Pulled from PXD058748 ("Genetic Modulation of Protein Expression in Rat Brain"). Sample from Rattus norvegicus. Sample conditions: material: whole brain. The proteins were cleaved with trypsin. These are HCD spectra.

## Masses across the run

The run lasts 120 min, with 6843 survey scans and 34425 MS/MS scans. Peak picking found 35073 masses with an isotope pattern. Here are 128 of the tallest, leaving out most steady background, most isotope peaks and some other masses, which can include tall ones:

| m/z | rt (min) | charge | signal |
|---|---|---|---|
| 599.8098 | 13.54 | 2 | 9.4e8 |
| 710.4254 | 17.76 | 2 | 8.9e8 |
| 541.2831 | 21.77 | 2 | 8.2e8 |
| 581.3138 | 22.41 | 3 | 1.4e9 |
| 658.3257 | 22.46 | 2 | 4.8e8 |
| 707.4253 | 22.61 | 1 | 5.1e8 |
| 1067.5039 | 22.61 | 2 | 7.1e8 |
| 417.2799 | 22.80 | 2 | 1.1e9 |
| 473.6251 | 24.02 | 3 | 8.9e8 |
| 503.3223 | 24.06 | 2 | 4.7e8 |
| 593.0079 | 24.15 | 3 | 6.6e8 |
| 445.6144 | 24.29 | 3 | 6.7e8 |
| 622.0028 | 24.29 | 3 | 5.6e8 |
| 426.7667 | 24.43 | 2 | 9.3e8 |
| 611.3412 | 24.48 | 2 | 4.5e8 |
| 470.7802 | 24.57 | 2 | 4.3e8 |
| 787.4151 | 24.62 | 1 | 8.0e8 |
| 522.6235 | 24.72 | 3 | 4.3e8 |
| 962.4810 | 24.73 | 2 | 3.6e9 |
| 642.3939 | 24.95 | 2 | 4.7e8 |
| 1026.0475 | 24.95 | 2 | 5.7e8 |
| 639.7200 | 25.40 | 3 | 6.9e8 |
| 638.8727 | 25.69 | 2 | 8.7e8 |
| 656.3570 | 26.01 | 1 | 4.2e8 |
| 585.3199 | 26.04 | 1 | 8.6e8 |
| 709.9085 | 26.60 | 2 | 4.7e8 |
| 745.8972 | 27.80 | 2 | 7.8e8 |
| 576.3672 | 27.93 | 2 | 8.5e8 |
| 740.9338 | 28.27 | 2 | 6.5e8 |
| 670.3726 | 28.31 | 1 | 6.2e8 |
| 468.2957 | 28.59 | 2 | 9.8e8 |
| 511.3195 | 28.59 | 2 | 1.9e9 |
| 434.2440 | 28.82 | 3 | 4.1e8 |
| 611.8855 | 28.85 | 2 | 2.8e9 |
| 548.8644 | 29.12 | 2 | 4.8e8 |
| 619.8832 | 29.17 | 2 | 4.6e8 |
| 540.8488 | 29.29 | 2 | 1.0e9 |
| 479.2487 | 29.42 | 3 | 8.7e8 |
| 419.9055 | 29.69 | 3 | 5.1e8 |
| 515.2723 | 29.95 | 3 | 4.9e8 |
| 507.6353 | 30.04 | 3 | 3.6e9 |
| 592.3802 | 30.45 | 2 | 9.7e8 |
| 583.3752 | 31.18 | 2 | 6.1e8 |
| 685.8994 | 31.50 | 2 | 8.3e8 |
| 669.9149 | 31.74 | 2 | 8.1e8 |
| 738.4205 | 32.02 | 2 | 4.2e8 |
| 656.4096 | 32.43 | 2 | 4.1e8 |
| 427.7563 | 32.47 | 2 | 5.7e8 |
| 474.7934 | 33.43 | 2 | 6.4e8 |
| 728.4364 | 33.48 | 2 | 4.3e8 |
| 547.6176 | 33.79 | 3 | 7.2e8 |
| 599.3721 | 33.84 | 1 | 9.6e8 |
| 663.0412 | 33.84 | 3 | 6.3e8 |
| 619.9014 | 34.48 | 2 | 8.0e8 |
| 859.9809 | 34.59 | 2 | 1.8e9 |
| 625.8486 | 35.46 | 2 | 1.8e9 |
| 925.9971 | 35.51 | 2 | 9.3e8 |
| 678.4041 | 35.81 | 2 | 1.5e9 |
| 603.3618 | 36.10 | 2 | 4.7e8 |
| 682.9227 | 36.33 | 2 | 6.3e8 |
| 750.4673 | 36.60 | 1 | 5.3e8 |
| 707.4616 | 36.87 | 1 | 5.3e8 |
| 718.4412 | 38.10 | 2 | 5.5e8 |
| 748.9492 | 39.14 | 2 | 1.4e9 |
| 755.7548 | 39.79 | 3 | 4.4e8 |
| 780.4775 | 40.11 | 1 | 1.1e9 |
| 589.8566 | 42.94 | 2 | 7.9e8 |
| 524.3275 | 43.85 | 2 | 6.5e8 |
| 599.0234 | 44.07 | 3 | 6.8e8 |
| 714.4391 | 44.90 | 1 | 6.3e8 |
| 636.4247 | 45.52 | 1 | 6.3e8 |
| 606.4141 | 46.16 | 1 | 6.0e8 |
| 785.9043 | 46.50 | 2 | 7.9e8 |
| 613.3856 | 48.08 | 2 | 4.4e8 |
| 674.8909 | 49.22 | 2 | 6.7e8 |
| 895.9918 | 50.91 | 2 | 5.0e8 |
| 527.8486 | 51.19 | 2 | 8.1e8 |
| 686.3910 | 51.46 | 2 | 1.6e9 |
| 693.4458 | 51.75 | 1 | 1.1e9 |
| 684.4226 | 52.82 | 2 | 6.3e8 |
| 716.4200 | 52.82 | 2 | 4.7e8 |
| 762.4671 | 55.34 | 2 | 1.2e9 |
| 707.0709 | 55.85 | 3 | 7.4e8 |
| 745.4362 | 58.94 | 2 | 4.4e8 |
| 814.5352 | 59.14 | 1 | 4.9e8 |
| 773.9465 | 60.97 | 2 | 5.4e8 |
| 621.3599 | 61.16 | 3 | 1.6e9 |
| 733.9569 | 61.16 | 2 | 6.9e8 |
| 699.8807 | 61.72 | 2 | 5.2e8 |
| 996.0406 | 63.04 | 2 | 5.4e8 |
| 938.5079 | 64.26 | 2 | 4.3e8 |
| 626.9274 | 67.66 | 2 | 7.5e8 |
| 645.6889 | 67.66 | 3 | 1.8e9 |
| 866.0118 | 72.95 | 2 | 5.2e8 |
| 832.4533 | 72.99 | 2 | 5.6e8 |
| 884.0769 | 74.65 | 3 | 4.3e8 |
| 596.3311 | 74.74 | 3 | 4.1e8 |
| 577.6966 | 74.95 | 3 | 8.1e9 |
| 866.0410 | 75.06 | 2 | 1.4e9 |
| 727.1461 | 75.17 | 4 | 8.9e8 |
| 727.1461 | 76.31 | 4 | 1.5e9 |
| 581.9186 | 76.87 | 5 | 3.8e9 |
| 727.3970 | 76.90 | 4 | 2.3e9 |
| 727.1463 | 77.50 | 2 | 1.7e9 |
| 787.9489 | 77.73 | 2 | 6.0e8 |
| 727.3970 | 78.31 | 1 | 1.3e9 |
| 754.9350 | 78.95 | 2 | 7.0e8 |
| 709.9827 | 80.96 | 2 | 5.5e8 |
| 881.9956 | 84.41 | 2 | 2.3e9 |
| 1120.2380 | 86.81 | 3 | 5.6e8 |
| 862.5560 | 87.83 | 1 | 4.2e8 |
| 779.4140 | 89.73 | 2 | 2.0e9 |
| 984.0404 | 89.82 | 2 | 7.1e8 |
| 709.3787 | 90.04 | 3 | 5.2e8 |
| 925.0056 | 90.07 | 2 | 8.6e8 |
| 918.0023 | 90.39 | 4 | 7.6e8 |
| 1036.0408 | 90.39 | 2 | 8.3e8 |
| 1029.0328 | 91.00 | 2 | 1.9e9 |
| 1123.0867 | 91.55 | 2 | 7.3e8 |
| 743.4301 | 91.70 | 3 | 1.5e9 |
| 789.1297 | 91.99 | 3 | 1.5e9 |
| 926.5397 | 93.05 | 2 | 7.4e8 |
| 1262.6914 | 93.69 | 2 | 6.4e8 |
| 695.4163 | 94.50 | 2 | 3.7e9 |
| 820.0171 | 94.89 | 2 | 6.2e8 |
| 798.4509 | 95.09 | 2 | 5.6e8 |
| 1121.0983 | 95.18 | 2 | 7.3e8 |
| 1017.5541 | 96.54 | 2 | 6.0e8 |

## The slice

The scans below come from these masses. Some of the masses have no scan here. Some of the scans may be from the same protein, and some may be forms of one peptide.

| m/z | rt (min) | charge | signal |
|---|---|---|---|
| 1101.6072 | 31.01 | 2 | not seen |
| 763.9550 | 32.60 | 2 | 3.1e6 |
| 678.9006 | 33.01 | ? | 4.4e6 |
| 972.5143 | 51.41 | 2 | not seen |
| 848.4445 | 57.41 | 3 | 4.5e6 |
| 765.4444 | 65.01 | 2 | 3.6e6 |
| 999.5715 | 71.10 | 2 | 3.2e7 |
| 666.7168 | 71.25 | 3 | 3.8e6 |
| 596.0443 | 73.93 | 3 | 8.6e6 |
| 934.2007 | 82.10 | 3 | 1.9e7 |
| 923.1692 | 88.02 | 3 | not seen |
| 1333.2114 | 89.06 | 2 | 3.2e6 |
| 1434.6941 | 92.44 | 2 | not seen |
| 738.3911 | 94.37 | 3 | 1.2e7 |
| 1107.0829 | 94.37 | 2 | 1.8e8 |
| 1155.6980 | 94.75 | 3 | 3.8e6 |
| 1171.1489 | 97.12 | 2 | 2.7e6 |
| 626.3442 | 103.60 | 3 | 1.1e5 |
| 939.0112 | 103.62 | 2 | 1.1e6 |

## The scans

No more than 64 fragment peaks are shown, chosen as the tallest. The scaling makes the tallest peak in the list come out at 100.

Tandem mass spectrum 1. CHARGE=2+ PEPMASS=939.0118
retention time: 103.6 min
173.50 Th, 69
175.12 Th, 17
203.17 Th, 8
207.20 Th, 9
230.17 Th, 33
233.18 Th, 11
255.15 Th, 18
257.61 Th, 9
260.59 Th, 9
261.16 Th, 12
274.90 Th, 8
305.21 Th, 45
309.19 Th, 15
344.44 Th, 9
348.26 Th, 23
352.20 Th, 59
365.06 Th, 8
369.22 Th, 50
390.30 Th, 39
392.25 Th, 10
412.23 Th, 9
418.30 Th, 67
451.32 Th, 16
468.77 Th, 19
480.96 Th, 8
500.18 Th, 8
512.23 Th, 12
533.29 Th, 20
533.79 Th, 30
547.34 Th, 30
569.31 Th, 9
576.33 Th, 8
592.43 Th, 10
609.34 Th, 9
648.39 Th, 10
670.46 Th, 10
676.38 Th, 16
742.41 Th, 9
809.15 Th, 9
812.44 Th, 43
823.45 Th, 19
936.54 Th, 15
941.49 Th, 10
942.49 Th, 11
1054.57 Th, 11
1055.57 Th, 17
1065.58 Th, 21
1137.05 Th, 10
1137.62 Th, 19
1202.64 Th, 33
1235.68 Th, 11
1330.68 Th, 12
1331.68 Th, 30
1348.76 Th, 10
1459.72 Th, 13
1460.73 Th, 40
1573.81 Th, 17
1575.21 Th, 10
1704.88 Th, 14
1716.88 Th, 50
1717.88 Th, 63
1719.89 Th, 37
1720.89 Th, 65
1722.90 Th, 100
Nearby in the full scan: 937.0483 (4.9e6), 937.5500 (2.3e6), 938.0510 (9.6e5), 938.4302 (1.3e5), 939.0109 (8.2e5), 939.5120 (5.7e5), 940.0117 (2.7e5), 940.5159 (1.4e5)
Potential peptides: {"(+304.21)-IEEFLEAVLC(+57.02)PPR": "99%"}
Ions assigned:
m/z 175.12: y1
m/z 369.22: y3
m/z 812.44: y7
m/z 941.49: y8
m/z 1054.57: y9
m/z 1330.68: y11
m/z 1459.72: y12
m/z 418.30: b1
m/z 547.34: b2
m/z 676.38: b3
m/z 823.45: b4
m/z 936.54: b5
m/z 1065.58: b6
m/z 1235.68: b8
m/z 1348.76: b9
m/z 255.15: y2-17
m/z 352.20: y3-17
m/z 512.23: y4-17
m/z 390.30: a1
m/z 648.39: a3
m/z 305.21: intact tag
m/z 942.49: y8 iso1

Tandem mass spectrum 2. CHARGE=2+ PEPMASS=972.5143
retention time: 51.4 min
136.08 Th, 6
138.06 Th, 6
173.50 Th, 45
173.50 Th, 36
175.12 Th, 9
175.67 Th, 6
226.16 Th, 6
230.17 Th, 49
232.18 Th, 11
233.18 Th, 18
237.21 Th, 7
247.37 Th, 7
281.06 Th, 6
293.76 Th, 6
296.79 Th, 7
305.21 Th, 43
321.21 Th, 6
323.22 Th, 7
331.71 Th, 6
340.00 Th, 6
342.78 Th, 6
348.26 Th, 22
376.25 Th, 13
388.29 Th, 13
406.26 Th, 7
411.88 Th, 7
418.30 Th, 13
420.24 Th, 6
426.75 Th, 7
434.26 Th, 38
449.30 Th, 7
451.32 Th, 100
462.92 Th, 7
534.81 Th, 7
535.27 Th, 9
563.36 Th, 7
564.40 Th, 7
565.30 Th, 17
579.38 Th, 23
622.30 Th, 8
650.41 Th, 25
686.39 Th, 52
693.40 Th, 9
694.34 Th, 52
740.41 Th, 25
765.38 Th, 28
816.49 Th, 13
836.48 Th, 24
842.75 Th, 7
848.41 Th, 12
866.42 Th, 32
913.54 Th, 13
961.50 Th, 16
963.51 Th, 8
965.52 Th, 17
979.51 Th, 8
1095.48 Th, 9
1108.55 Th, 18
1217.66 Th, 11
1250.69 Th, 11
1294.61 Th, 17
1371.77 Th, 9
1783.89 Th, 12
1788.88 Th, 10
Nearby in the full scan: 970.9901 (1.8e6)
Potential peptides: {"(+304.21)-EMEATIEGEAQK(+304.21)": "99%"}
Ions assigned:
m/z 451.32: y1
m/z 579.38: y2
m/z 650.41: y3
m/z 836.48: y5
m/z 965.52: y6
m/z 1250.69: y9
m/z 434.26: b1
m/z 565.30: b2
m/z 694.34: b3
m/z 765.38: b4
m/z 866.42: b5
m/z 979.51: b6
m/z 1108.55: b7
m/z 1294.61: b9
m/z 848.41: b5-18
m/z 961.50: b6-18
m/z 406.26: a1
m/z 963.51: prec-18^2
m/z 305.21: intact tag

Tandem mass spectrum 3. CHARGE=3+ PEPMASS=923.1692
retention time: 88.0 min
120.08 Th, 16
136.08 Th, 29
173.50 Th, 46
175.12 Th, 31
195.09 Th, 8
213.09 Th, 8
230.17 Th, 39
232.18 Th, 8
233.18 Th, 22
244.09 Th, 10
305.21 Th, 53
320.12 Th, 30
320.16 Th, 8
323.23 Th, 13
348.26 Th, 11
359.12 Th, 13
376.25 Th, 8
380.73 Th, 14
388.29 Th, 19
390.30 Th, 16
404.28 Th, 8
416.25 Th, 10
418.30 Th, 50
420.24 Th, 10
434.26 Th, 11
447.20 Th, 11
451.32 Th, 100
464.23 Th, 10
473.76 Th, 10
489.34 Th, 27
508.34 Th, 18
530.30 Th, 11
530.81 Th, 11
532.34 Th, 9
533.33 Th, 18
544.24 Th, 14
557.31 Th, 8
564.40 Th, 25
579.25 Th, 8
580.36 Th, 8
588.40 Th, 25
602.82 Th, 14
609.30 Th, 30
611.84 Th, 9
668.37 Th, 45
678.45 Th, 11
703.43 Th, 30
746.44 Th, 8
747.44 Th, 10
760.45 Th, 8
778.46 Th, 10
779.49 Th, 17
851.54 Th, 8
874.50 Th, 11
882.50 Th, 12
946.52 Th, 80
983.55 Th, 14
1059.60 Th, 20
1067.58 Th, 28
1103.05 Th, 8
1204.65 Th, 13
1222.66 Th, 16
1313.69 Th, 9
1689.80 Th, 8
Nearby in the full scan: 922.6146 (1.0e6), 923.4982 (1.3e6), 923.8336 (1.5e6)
Potential peptides: {"(+304.21)-LAVDGADIYIVEHGC(+57.02)ATNIK(+304.21)": "99%"}
Ions assigned:
m/z 451.32: y1
m/z 564.40: y2
m/z 678.45: y3
m/z 779.49: y4
m/z 1067.58: y7
m/z 1204.65: y8
m/z 602.82: y8^2
m/z 418.30: b1
m/z 489.34: b2
m/z 588.40: b3
m/z 703.43: b4
m/z 760.45: b5
m/z 946.52: b7
m/z 1059.60: b8
m/z 1222.66: b9
m/z 390.30: a1
m/z 195.09: internal HG
m/z 244.09: internal DGA
m/z 359.12: internal DGAD
m/z 136.08: imm Y
m/z 305.21: intact tag

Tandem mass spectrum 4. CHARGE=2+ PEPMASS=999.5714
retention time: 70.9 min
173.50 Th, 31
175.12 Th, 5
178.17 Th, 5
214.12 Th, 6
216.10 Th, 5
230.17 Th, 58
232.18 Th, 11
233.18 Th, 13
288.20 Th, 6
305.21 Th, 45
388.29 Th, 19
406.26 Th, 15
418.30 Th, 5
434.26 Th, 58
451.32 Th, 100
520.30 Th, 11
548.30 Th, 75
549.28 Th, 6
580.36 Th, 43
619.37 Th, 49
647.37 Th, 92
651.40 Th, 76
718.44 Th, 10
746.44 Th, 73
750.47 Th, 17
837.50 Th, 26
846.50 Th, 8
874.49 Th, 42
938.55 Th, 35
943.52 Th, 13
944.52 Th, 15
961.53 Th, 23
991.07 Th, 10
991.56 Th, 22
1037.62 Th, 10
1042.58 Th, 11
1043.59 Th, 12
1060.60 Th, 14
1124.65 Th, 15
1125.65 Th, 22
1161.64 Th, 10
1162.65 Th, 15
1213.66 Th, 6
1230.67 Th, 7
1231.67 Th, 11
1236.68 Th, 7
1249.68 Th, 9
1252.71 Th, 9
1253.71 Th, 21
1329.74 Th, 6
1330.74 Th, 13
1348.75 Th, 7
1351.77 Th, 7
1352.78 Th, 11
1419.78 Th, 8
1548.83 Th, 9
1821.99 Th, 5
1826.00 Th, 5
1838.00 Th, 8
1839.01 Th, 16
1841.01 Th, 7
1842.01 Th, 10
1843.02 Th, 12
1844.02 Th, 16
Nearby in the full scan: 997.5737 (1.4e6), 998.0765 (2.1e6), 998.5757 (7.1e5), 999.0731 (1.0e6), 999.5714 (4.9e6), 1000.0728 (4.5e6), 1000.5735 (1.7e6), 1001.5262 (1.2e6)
Potential peptides: {"(+304.21)-ENVVQSVTSVAEK(+304.21)": "99%"}
Ions assigned:
m/z 451.32: y1
m/z 580.36: y2
m/z 651.40: y3
m/z 750.47: y4
m/z 837.50: y5
m/z 938.55: y6
m/z 1037.62: y7
m/z 1124.65: y8
m/z 1252.71: y9
m/z 1351.77: y10
m/z 434.26: b1
m/z 548.30: b2
m/z 647.37: b3
m/z 746.44: b4
m/z 874.49: b5
m/z 961.53: b6
m/z 1060.60: b7
m/z 1161.64: b8
m/z 943.52: b6-18
m/z 1042.58: b7-18
m/z 1230.67: b9-18
m/z 1329.74: b10-18
m/z 406.26: a1
m/z 520.30: a2
m/z 619.37: a3
m/z 718.44: a4
m/z 846.50: a5
m/z 991.07: prec-17^2
m/z 214.12: internal NV
m/z 216.10: internal QS
m/z 305.21: intact tag
m/z 944.52: b6-18 iso1
m/z 991.56: prec-17^2 iso1
m/z 1043.59: b7-18 iso1
m/z 1231.67: b9-18 iso1

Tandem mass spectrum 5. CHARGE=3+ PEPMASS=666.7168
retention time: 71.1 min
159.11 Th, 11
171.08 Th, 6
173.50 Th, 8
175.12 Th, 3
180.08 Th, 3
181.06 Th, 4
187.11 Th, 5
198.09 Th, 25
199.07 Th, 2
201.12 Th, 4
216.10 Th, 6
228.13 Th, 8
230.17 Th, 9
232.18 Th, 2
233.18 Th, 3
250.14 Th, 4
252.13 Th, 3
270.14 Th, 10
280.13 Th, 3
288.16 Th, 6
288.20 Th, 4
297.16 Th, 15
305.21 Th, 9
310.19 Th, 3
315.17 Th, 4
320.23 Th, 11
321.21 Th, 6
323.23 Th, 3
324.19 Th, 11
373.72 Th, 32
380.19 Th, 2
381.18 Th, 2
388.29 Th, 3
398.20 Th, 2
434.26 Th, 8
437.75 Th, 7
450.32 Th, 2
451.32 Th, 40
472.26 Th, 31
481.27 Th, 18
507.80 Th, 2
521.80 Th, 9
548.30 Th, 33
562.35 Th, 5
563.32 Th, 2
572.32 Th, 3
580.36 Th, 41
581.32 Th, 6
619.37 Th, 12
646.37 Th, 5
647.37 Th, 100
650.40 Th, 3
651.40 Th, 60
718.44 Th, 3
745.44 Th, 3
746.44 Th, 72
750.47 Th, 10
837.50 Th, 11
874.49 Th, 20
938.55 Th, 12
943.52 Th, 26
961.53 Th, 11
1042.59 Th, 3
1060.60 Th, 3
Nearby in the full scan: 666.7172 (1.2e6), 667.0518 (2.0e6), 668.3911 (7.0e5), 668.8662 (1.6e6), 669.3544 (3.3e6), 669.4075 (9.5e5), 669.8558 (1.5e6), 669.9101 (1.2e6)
The same neutral mass as scan 4, at another charge and at about the same time. Shared peaks include that scan's b6, b7, y1, y2, y3, y4, y5 and y6.
Potential peptides: {"(+304.21)-ENVVQSVTSVAEK(+304.21)": "99%"}
Ions assigned:
m/z 451.32: y1
m/z 580.36: y2
m/z 651.40: y3
m/z 750.47: y4
m/z 837.50: y5
m/z 938.55: y6
m/z 434.26: b1
m/z 548.30: b2
m/z 647.37: b3
m/z 746.44: b4
m/z 874.49: b5
m/z 961.53: b6
m/z 1060.60: b7
m/z 562.35: y2-18
m/z 943.52: b6-18
m/z 1042.59: b7-18
m/z 619.37: a3
m/z 718.44: a4
m/z 159.11: internal SV-28
m/z 187.11: internal SV
m/z 198.09: internal QS-18
m/z 201.12: internal VT
m/z 216.10: internal QS
m/z 228.13: internal VQ
m/z 270.14: internal SVT-18
m/z 288.16: internal SVT
m/z 297.16: internal VQS-18
m/z 315.17: internal VQS
m/z 305.21: intact tag

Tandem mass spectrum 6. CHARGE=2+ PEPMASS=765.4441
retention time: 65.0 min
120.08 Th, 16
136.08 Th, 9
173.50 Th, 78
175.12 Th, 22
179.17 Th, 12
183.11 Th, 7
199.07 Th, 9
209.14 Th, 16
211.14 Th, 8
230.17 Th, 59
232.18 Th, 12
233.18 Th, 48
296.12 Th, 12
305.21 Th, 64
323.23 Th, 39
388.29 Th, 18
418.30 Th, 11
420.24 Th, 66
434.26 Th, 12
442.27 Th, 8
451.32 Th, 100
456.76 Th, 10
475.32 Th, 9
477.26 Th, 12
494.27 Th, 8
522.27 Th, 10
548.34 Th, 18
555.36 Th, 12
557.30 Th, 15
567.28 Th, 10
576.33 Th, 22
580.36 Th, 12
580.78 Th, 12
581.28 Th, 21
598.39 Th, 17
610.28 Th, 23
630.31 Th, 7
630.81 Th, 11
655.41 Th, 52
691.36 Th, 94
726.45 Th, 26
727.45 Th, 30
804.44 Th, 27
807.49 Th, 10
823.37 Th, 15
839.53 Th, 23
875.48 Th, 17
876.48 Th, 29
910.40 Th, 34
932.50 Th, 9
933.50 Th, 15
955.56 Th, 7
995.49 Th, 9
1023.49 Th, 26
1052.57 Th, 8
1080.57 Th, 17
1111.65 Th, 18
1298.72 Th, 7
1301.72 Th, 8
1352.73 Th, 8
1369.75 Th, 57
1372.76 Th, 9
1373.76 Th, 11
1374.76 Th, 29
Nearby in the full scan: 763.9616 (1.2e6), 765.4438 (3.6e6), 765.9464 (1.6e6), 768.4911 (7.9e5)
Potential peptides: {"(+304.21)-DGVDIAGFK(+304.21)": "99%"}
Ions assigned:
m/z 451.32: y1
m/z 598.39: y2
m/z 655.41: y3
m/z 726.45: y4
m/z 839.53: y5
m/z 420.24: b1
m/z 477.26: b2
m/z 576.33: b3
m/z 691.36: b4
m/z 804.44: b5
m/z 875.48: b6
m/z 932.50: b7
m/z 548.34: a3
m/z 120.08: imm F
m/z 305.21: intact tag
Likely interfering peptide: (+304.21)-GC(+57.02)WDSIHVVEVQEK(+304.21)/3 at m/z 765.41, with b2 522.27, y2 580.36, y4 807.49, b4 823.37, b5 910.40, b6 1023.49

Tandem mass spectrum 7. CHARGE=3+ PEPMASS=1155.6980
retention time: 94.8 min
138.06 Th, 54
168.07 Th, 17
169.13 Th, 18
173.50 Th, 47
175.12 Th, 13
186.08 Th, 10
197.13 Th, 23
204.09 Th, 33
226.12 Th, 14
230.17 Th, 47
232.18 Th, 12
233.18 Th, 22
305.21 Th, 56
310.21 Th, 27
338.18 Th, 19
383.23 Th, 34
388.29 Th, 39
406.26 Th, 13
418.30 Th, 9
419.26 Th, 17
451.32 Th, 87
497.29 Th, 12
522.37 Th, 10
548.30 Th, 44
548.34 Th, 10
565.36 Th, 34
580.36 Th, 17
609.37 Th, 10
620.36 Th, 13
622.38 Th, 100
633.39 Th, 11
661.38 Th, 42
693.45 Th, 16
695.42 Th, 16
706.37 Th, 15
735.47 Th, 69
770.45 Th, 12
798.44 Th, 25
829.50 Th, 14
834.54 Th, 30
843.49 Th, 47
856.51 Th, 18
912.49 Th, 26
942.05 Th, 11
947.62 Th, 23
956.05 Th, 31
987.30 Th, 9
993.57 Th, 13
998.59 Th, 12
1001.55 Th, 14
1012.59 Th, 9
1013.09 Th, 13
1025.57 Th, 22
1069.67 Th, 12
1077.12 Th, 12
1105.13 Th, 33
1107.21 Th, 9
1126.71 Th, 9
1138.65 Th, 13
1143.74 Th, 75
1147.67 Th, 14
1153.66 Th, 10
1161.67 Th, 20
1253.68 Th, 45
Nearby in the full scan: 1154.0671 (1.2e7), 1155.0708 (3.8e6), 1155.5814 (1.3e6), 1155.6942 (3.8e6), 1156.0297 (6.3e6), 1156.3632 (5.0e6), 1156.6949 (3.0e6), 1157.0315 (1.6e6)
Potential peptides: {"(+304.21)-NELHNLLDK(+304.21)PQLQGIPVLVLGNK(+304.21)": "99%"}
Ions assigned:
m/z 451.32: y1
m/z 565.36: y2
m/z 622.38: y3
m/z 735.47: y4
m/z 834.54: y5
m/z 947.62: y6
m/z 1143.74: y8
m/z 419.26: b1
m/z 548.30: b2
m/z 661.38: b3
m/z 798.44: b4
m/z 912.49: b5
m/z 1025.57: b6
m/z 1138.65: b7
m/z 1253.68: b8
m/z 843.49: b9^2
m/z 956.05: b11^2
m/z 1012.59: b12^2
m/z 1105.13: b14^2
m/z 1161.67: b15^2
m/z 548.34: y2-17
m/z 1126.71: y8-17
m/z 633.39: a3
m/z 770.45: a4
m/z 169.13: internal PV-28
m/z 197.13: internal PV
m/z 226.12: internal PQ
m/z 310.21: internal IPV
m/z 522.37: internal PVLVL
m/z 305.21: intact tag
m/z 1013.09: b12^2 iso1

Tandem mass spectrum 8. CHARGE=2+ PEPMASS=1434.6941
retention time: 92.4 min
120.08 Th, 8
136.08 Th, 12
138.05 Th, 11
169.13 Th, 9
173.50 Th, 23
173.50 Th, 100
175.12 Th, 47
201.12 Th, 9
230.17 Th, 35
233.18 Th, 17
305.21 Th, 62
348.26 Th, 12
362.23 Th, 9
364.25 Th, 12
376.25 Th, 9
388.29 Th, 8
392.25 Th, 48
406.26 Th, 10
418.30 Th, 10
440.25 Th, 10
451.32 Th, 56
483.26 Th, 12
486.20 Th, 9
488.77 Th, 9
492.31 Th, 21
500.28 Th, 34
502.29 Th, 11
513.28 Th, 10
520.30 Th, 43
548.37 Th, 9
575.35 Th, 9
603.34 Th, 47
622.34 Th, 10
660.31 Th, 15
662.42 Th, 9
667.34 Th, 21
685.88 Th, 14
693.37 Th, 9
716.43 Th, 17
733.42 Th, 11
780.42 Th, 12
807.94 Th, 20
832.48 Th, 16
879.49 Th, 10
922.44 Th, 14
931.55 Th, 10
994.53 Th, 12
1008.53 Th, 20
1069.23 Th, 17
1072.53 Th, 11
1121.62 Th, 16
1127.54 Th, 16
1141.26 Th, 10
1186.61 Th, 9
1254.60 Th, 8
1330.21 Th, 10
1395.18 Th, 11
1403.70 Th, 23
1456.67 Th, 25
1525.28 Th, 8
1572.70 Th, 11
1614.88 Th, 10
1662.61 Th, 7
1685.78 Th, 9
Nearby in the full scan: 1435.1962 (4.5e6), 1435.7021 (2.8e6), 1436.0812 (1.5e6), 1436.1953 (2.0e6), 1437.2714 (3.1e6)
Potential peptides: {"(+304.21)-SQM(+15.99)IYEIIDNSQGFYVC(+57.02)PVER": "99%"}
Ions assigned:
m/z 175.12: y1
m/z 500.28: y4
m/z 660.31: y5
m/z 922.44: y7
m/z 1254.60: y10
m/z 392.25: b1
m/z 520.30: b2
m/z 667.34: b3
m/z 780.42: b4
m/z 1072.53: b6
m/z 483.26: y4-17
m/z 502.29: b2-18
m/z 603.34: b3-64
m/z 716.43: b4-64
m/z 879.49: b5-64
m/z 1008.53: b6-64
m/z 1121.62: b7-64
m/z 364.25: a1
m/z 492.31: a2
m/z 486.20: internal C(+57.02)PVE
m/z 120.08: imm F
m/z 136.08: imm Y
m/z 305.21: intact tag

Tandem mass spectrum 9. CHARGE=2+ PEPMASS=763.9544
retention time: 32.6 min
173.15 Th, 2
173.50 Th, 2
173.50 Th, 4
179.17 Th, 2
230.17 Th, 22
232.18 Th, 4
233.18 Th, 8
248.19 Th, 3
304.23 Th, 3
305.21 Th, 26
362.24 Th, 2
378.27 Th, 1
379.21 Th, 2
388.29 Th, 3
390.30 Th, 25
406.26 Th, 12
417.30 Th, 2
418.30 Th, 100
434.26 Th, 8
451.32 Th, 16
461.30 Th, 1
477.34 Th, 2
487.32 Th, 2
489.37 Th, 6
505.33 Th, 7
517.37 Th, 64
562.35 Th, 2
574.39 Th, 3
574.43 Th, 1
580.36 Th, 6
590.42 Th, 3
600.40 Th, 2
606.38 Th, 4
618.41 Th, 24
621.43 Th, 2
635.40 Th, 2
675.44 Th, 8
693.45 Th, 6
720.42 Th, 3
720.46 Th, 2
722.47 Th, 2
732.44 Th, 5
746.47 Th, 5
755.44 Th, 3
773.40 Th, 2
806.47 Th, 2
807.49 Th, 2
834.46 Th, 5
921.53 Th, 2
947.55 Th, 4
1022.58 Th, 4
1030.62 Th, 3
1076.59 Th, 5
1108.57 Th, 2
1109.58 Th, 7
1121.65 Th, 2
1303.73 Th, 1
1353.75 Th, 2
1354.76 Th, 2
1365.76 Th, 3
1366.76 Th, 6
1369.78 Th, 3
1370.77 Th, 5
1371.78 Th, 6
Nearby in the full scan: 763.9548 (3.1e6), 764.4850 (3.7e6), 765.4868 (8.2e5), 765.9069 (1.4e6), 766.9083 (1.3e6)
Potential peptides: {"(+304.21)-TVTNNLEK(+304.21)": "99%"}
Ions assigned:
m/z 451.32: y1
m/z 580.36: y2
m/z 693.45: y3
m/z 807.49: y4
m/z 921.53: y5
m/z 1022.58: y6
m/z 1121.65: y7
m/z 406.26: b1
m/z 505.33: b2
m/z 606.38: b3
m/z 720.42: b4
m/z 834.46: b5
m/z 947.55: b6
m/z 1076.59: b7
m/z 562.35: y2-18
m/z 675.44: y3-18
m/z 487.32: b2-18
m/z 378.27: a1
m/z 477.34: a2
m/z 806.47: a5
m/z 755.44: prec-17^2
m/z 305.21: intact tag

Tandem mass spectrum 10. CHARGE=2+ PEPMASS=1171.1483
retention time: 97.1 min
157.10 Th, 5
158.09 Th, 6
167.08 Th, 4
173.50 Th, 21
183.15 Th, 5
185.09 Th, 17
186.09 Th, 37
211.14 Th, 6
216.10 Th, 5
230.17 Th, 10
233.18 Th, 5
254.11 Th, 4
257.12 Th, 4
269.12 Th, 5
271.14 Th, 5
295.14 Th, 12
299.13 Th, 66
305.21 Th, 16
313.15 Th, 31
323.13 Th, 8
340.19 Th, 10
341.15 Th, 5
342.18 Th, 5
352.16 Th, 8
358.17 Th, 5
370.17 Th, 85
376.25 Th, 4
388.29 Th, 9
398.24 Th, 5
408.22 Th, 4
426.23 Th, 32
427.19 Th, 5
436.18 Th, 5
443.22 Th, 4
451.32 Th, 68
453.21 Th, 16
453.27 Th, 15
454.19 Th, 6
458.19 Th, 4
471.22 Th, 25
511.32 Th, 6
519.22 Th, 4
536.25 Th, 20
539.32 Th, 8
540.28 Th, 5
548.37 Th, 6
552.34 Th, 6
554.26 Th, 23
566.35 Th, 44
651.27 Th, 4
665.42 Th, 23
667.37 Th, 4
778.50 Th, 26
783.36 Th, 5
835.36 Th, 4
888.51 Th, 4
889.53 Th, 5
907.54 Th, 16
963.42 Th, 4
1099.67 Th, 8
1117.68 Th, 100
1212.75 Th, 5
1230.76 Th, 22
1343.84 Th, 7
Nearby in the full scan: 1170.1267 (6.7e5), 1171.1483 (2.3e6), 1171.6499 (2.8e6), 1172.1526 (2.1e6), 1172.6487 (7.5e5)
Potential peptides: {"(+42.01)-AANATTNPSQLLPLELVDK(+304.21)": "99%"}
Ions assigned:
m/z 451.32: y1
m/z 566.35: y2
m/z 665.42: y3
m/z 778.50: y4
m/z 907.54: y5
m/z 1117.68: y7
m/z 1230.76: y8
m/z 1343.84: y9
m/z 185.09: b2
m/z 299.13: b3
m/z 370.17: b4
m/z 471.22: b5
m/z 783.36: b8
m/z 889.53: y5-18
m/z 1099.67: y7-18
m/z 1212.75: y8-18
m/z 167.08: b2-18
m/z 352.16: b4-18
m/z 453.21: b5-18
m/z 454.19: b5-17
m/z 554.26: b6-18
m/z 157.10: a2
m/z 271.14: a3
m/z 342.18: a4
m/z 443.22: a5
m/z 158.09: internal AN-28
m/z 183.15: internal LP-28
m/z 186.09: internal AN
m/z 211.14: internal LP
m/z 216.10: internal TN
m/z 257.12: internal ANA
m/z 295.14: internal TNP-18
m/z 313.15: internal TNP
m/z 340.19: internal PLE
m/z 358.17: internal ANAT
m/z 426.23: internal PSQL
m/z 427.19: internal NPSQ
m/z 453.27: internal LPLE
m/z 539.32: internal PSQLL
m/z 552.34: internal PLELV
m/z 667.37: internal PLELVD
m/z 305.21: intact tag

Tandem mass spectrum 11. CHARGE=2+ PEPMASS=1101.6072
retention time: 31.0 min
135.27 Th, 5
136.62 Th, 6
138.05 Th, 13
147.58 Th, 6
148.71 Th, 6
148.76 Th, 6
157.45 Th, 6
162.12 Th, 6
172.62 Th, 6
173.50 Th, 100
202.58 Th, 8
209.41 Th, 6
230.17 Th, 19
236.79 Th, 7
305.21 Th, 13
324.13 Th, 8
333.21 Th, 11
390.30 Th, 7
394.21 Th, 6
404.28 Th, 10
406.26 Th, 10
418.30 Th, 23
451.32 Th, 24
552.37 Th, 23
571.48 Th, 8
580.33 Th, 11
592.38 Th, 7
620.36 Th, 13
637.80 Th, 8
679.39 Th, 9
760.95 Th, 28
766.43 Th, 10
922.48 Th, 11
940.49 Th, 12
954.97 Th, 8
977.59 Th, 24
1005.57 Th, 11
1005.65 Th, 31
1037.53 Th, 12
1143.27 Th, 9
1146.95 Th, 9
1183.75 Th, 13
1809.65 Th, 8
Potential peptides: {"(+304.21)-TSSVSSSPSTPTQVTK(+304.21)": "99%"}
Ions assigned:
m/z 451.32: y1
m/z 552.37: y2
m/z 977.59: y6
m/z 406.26: b1
m/z 580.33: b3
m/z 679.39: b4
m/z 766.43: b5
m/z 940.49: b7
m/z 1037.53: b8
m/z 922.48: b7-18
m/z 305.21: intact tag

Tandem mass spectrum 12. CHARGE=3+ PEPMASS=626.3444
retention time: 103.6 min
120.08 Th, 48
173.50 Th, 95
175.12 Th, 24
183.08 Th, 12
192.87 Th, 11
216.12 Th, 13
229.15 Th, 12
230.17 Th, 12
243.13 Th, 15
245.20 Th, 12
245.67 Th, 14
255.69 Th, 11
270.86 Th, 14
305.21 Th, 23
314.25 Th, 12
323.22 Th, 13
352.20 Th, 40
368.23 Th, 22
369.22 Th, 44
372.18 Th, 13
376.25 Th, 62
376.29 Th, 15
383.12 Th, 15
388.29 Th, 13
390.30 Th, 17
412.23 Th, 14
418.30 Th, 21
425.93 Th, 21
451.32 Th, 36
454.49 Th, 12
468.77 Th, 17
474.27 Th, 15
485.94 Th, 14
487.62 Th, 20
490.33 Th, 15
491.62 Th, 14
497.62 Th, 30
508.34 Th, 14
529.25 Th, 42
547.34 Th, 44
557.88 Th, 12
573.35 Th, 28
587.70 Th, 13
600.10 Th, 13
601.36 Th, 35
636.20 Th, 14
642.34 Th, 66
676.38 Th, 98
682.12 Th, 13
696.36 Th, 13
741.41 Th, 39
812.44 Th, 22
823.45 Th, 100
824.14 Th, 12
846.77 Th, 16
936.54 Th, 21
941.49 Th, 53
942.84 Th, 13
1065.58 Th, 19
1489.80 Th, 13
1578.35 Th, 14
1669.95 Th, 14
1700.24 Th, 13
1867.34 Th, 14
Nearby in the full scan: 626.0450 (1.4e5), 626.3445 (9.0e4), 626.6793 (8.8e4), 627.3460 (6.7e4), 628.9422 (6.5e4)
Same neutral mass as scan 1, at another charge and at about the same time. Shared peaks include scan 1's b3, b4, b5, b6, y1, y3, y7 and y8.
Potential peptides: {"(+304.21)-IEEFLEAVLC(+57.02)PPR": "99%"}
Ions assigned:
m/z 175.12: y1
m/z 369.22: y3
m/z 529.25: y4
m/z 642.34: y5
m/z 741.41: y6
m/z 812.44: y7
m/z 941.49: y8
m/z 418.30: b1
m/z 547.34: b2
m/z 676.38: b3
m/z 823.45: b4
m/z 936.54: b5
m/z 1065.58: b6
m/z 352.20: y3-17
m/z 390.30: a1
m/z 243.13: internal LE
m/z 120.08: imm F
m/z 305.21: intact tag

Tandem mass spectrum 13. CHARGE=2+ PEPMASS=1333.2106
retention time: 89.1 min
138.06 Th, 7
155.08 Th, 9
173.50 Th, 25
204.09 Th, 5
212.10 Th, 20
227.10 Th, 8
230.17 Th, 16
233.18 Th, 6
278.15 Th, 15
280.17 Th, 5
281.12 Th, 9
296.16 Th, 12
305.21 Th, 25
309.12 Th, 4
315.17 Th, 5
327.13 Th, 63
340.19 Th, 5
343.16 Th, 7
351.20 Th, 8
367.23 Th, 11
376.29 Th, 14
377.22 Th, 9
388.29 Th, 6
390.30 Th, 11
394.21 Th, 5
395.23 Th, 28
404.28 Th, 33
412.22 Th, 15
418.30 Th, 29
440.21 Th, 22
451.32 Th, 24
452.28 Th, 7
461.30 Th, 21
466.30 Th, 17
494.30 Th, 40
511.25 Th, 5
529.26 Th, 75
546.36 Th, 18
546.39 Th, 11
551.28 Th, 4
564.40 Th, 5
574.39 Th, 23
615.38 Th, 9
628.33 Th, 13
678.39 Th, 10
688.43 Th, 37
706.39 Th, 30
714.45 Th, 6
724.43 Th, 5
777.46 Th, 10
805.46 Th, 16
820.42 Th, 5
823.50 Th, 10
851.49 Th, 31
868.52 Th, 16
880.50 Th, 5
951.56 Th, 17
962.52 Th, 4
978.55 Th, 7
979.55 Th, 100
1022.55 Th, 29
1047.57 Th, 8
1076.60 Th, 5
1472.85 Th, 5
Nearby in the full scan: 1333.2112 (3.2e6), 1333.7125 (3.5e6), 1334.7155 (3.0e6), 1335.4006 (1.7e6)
Potential peptides: {"(+304.21)-LQC(+57.02)VPNPELLQTEDC(+57.02)LK(+304.21)": "90%"}
Ions assigned:
m/z 451.32: y1
m/z 564.40: y2
m/z 724.43: y3
m/z 418.30: b1
m/z 546.36: b2
m/z 706.39: b3
m/z 805.46: b4
m/z 546.39: y2-18
m/z 390.30: a1
m/z 678.39: a3
m/z 777.46: a4
m/z 305.21: intact tag

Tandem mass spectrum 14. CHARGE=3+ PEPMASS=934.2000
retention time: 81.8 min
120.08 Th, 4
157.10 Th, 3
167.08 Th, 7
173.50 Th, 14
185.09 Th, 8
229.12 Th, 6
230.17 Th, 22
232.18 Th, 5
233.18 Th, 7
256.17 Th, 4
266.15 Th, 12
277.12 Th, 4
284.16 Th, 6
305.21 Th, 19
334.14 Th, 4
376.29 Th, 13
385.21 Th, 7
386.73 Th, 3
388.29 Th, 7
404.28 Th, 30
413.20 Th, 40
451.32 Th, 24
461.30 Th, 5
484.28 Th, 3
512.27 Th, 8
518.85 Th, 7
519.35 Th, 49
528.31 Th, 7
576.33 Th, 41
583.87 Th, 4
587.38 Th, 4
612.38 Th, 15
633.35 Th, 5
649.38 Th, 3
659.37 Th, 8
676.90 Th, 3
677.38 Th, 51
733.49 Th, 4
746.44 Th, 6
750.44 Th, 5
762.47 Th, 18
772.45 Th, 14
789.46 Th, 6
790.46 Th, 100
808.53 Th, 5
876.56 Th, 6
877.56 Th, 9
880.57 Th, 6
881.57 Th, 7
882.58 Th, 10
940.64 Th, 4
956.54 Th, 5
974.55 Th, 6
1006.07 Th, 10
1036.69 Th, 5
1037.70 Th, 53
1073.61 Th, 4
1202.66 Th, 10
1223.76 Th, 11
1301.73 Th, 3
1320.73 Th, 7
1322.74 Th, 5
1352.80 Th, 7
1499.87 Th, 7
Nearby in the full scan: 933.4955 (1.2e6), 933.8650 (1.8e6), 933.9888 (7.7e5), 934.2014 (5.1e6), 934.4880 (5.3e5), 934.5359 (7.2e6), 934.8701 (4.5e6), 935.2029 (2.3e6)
Potential peptides: {"(+304.21)-VGDTIPSVEVFEGEPGK(+304.21)K(+304.21)": "99%"}
Ions assigned:
m/z 451.32: y1
m/z 940.64: y3
m/z 1037.70: y4
m/z 519.35: y4^2
m/z 583.87: y5^2
m/z 1223.76: y6
m/z 612.38: y6^2
m/z 1352.80: y7
m/z 676.90: y7^2
m/z 1499.87: y8
m/z 750.44: y8^2
m/z 1006.07: y13^2
m/z 404.28: b1
m/z 461.30: b2
m/z 576.33: b3
m/z 677.38: b4
m/z 790.46: b5
m/z 974.55: b7
m/z 1073.61: b8
m/z 1202.66: b9
m/z 1301.73: b10
m/z 659.37: b4-18
m/z 772.45: b5-18
m/z 956.54: b7-18
m/z 376.29: a1
m/z 649.38: a4
m/z 762.47: a5
m/z 157.10: internal PS-28
m/z 167.08: internal PS-18
m/z 185.09: internal PS
m/z 229.12: internal VE
m/z 266.15: internal PSV-18
m/z 277.12: internal FE
m/z 284.16: internal PSV
m/z 334.14: internal FEG
m/z 413.20: internal PSVE
m/z 512.27: internal PSVEV
m/z 587.38: internal PGK(+304.21)
m/z 120.08: imm F
m/z 305.21: intact tag

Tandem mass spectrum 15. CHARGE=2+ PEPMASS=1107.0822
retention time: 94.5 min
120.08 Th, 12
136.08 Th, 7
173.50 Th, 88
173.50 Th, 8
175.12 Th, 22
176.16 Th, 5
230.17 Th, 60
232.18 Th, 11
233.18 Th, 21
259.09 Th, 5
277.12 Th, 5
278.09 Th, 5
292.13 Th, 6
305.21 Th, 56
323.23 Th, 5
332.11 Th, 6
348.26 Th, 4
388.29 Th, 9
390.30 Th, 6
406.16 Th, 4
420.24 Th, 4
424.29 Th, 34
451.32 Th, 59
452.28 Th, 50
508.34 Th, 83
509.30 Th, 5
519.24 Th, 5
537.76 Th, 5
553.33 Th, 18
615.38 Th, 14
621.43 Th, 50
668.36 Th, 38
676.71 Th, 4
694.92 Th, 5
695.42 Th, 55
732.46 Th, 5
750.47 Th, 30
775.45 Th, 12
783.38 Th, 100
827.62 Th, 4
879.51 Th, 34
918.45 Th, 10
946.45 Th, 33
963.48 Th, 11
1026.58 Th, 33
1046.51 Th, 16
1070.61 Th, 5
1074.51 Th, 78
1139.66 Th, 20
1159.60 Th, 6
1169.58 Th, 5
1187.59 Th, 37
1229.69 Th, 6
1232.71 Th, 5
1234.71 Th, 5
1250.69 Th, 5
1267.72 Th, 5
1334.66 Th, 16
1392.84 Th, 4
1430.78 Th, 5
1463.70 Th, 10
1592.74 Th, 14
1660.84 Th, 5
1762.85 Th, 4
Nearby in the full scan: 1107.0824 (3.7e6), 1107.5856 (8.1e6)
Potential peptides: {"(+304.21)-FTDDYQLFEELGK(+304.21)": "99%"}
Ions assigned:
m/z 451.32: y1
m/z 508.34: y2
m/z 621.43: y3
m/z 750.47: y4
m/z 879.51: y5
m/z 1026.58: y6
m/z 1139.66: y7
m/z 1267.72: y8
m/z 1430.78: y9
m/z 1660.84: y11
m/z 452.28: b1
m/z 553.33: b2
m/z 668.36: b3
m/z 783.38: b4
m/z 946.45: b5
m/z 1074.51: b6
m/z 1187.59: b7
m/z 1334.66: b8
m/z 1463.70: b9
m/z 1592.74: b10
m/z 1762.85: b12
m/z 732.46: y4-18
m/z 1250.69: y8-17
m/z 1169.58: b7-18
m/z 424.29: a1
m/z 918.45: a5
m/z 1046.51: a6
m/z 1159.60: a7
m/z 259.09: internal EE
m/z 277.12: internal FE
m/z 292.13: internal YQ
m/z 332.11: internal TDD
m/z 406.16: internal FEE
m/z 519.24: internal LFEE
m/z 120.08: imm F
m/z 136.08: imm Y
m/z 305.21: intact tag

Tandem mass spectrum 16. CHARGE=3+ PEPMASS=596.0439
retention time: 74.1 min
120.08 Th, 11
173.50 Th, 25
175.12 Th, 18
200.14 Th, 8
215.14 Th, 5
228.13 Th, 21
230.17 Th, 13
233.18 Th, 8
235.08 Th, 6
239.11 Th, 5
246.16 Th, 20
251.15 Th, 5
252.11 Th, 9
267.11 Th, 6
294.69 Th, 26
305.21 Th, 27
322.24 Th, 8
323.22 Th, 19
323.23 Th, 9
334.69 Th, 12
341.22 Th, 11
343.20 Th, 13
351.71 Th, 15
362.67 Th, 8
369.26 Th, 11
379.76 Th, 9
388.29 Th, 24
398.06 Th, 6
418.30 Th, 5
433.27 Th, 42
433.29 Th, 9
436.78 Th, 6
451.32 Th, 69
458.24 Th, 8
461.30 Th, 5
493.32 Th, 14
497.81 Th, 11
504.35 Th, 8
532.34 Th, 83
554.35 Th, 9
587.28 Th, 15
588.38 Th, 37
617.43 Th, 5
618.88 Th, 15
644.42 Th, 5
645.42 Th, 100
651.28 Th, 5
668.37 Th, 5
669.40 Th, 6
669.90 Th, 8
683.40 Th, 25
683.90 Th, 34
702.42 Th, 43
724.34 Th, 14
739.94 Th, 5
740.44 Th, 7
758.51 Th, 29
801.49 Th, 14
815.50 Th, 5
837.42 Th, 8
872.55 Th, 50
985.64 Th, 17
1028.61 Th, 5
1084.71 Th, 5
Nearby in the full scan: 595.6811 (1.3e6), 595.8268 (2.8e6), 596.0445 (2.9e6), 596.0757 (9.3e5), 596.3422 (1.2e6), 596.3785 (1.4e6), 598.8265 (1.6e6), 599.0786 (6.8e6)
Potential peptides: {"(+304.21)-QVIINLVNHK(+304.21)": "99%"}
Ions assigned:
m/z 451.32: y1
m/z 588.38: y2
m/z 294.69: y2^2
m/z 702.42: y3
m/z 351.71: y3^2
m/z 801.49: y4
m/z 1028.61: y6
m/z 433.27: b1
m/z 532.34: b2
m/z 645.42: b3
m/z 758.51: b4
m/z 872.55: b5
m/z 985.64: b6
m/z 1084.71: b7
m/z 343.20: y3-17^2
m/z 504.35: a2
m/z 617.43: a3
m/z 200.14: internal IN-28
m/z 228.13: internal IN
m/z 252.11: internal NH
m/z 341.22: internal IIN
m/z 305.21: intact tag

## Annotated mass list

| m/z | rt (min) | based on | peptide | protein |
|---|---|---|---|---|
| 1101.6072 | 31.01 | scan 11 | (+304.21)-TSSVSSSPSTPTQVTK(+304.21) | Prkag2 |
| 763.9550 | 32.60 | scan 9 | (+304.21)-TVTNNLEK(+304.21) | Bltp1 |
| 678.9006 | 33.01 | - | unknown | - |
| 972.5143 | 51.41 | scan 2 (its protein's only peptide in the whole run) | (+304.21)-EMEATIEGEAQK(+304.21) | Cobll1 (rests on one peptide) |
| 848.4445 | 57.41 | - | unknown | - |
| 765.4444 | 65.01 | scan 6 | (+304.21)-DGVDIAGFK(+304.21) | Col14a1 |
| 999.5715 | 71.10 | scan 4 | (+304.21)-ENVVQSVTSVAEK(+304.21) | Sncg |
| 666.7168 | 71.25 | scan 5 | (+304.21)-ENVVQSVTSVAEK(+304.21) | Sncg |
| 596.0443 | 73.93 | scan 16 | (+304.21)-QVIINLVNHK(+304.21) | Sacm1l |
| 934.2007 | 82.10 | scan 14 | (+304.21)-VGDTIPSVEVFEGEPGK(+304.21)K(+304.21) | Prdx5 |
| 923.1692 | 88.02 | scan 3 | (+304.21)-LAVDGADIYIVEHGC(+57.02)ATNIK(+304.21) | Bltp1 |
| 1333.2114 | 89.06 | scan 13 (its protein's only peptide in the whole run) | (+304.21)-LQC(+57.02)VPNPELLQTEDC(+57.02)LK(+304.21) | Vac14 (rests on one peptide) |
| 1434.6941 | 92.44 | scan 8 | (+304.21)-SQM(+15.99)IYEIIDNSQGFYVC(+57.02)PVER | Psat1 |
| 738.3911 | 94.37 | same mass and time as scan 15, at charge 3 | (+304.21)-FTDDYQLFEELGK(+304.21) | Camk2g |
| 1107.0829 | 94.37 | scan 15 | (+304.21)-FTDDYQLFEELGK(+304.21) | Camk2g |
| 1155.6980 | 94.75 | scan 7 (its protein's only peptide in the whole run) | (+304.21)-NELHNLLDK(+304.21)PQLQGIPVLVLGNK(+304.21) | Arl8b (rests on one peptide) |
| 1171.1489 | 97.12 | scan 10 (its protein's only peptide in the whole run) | (+42.01)-AANATTNPSQLLPLELVDK(+304.21) | LSM5 homolog, U6 small nuclear RNA associated (S. cerevisiae) (Predicted), isoform CRA_b (A6K114) (rests on one peptide) |
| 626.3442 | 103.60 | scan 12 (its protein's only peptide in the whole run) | (+304.21)-IEEFLEAVLC(+57.02)PPR | Clic1 (rests on one peptide) |
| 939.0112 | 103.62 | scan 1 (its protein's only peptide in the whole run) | (+304.21)-IEEFLEAVLC(+57.02)PPR | Clic1 (rests on one peptide) |

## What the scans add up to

- Scans 3 and 9: 2 peptides of Bridge-like lipid transfer protein family member 1 (Bltp1, F1LVK0). These scans cover residues 995-1014 and 4641-4648 of its 5042 residues.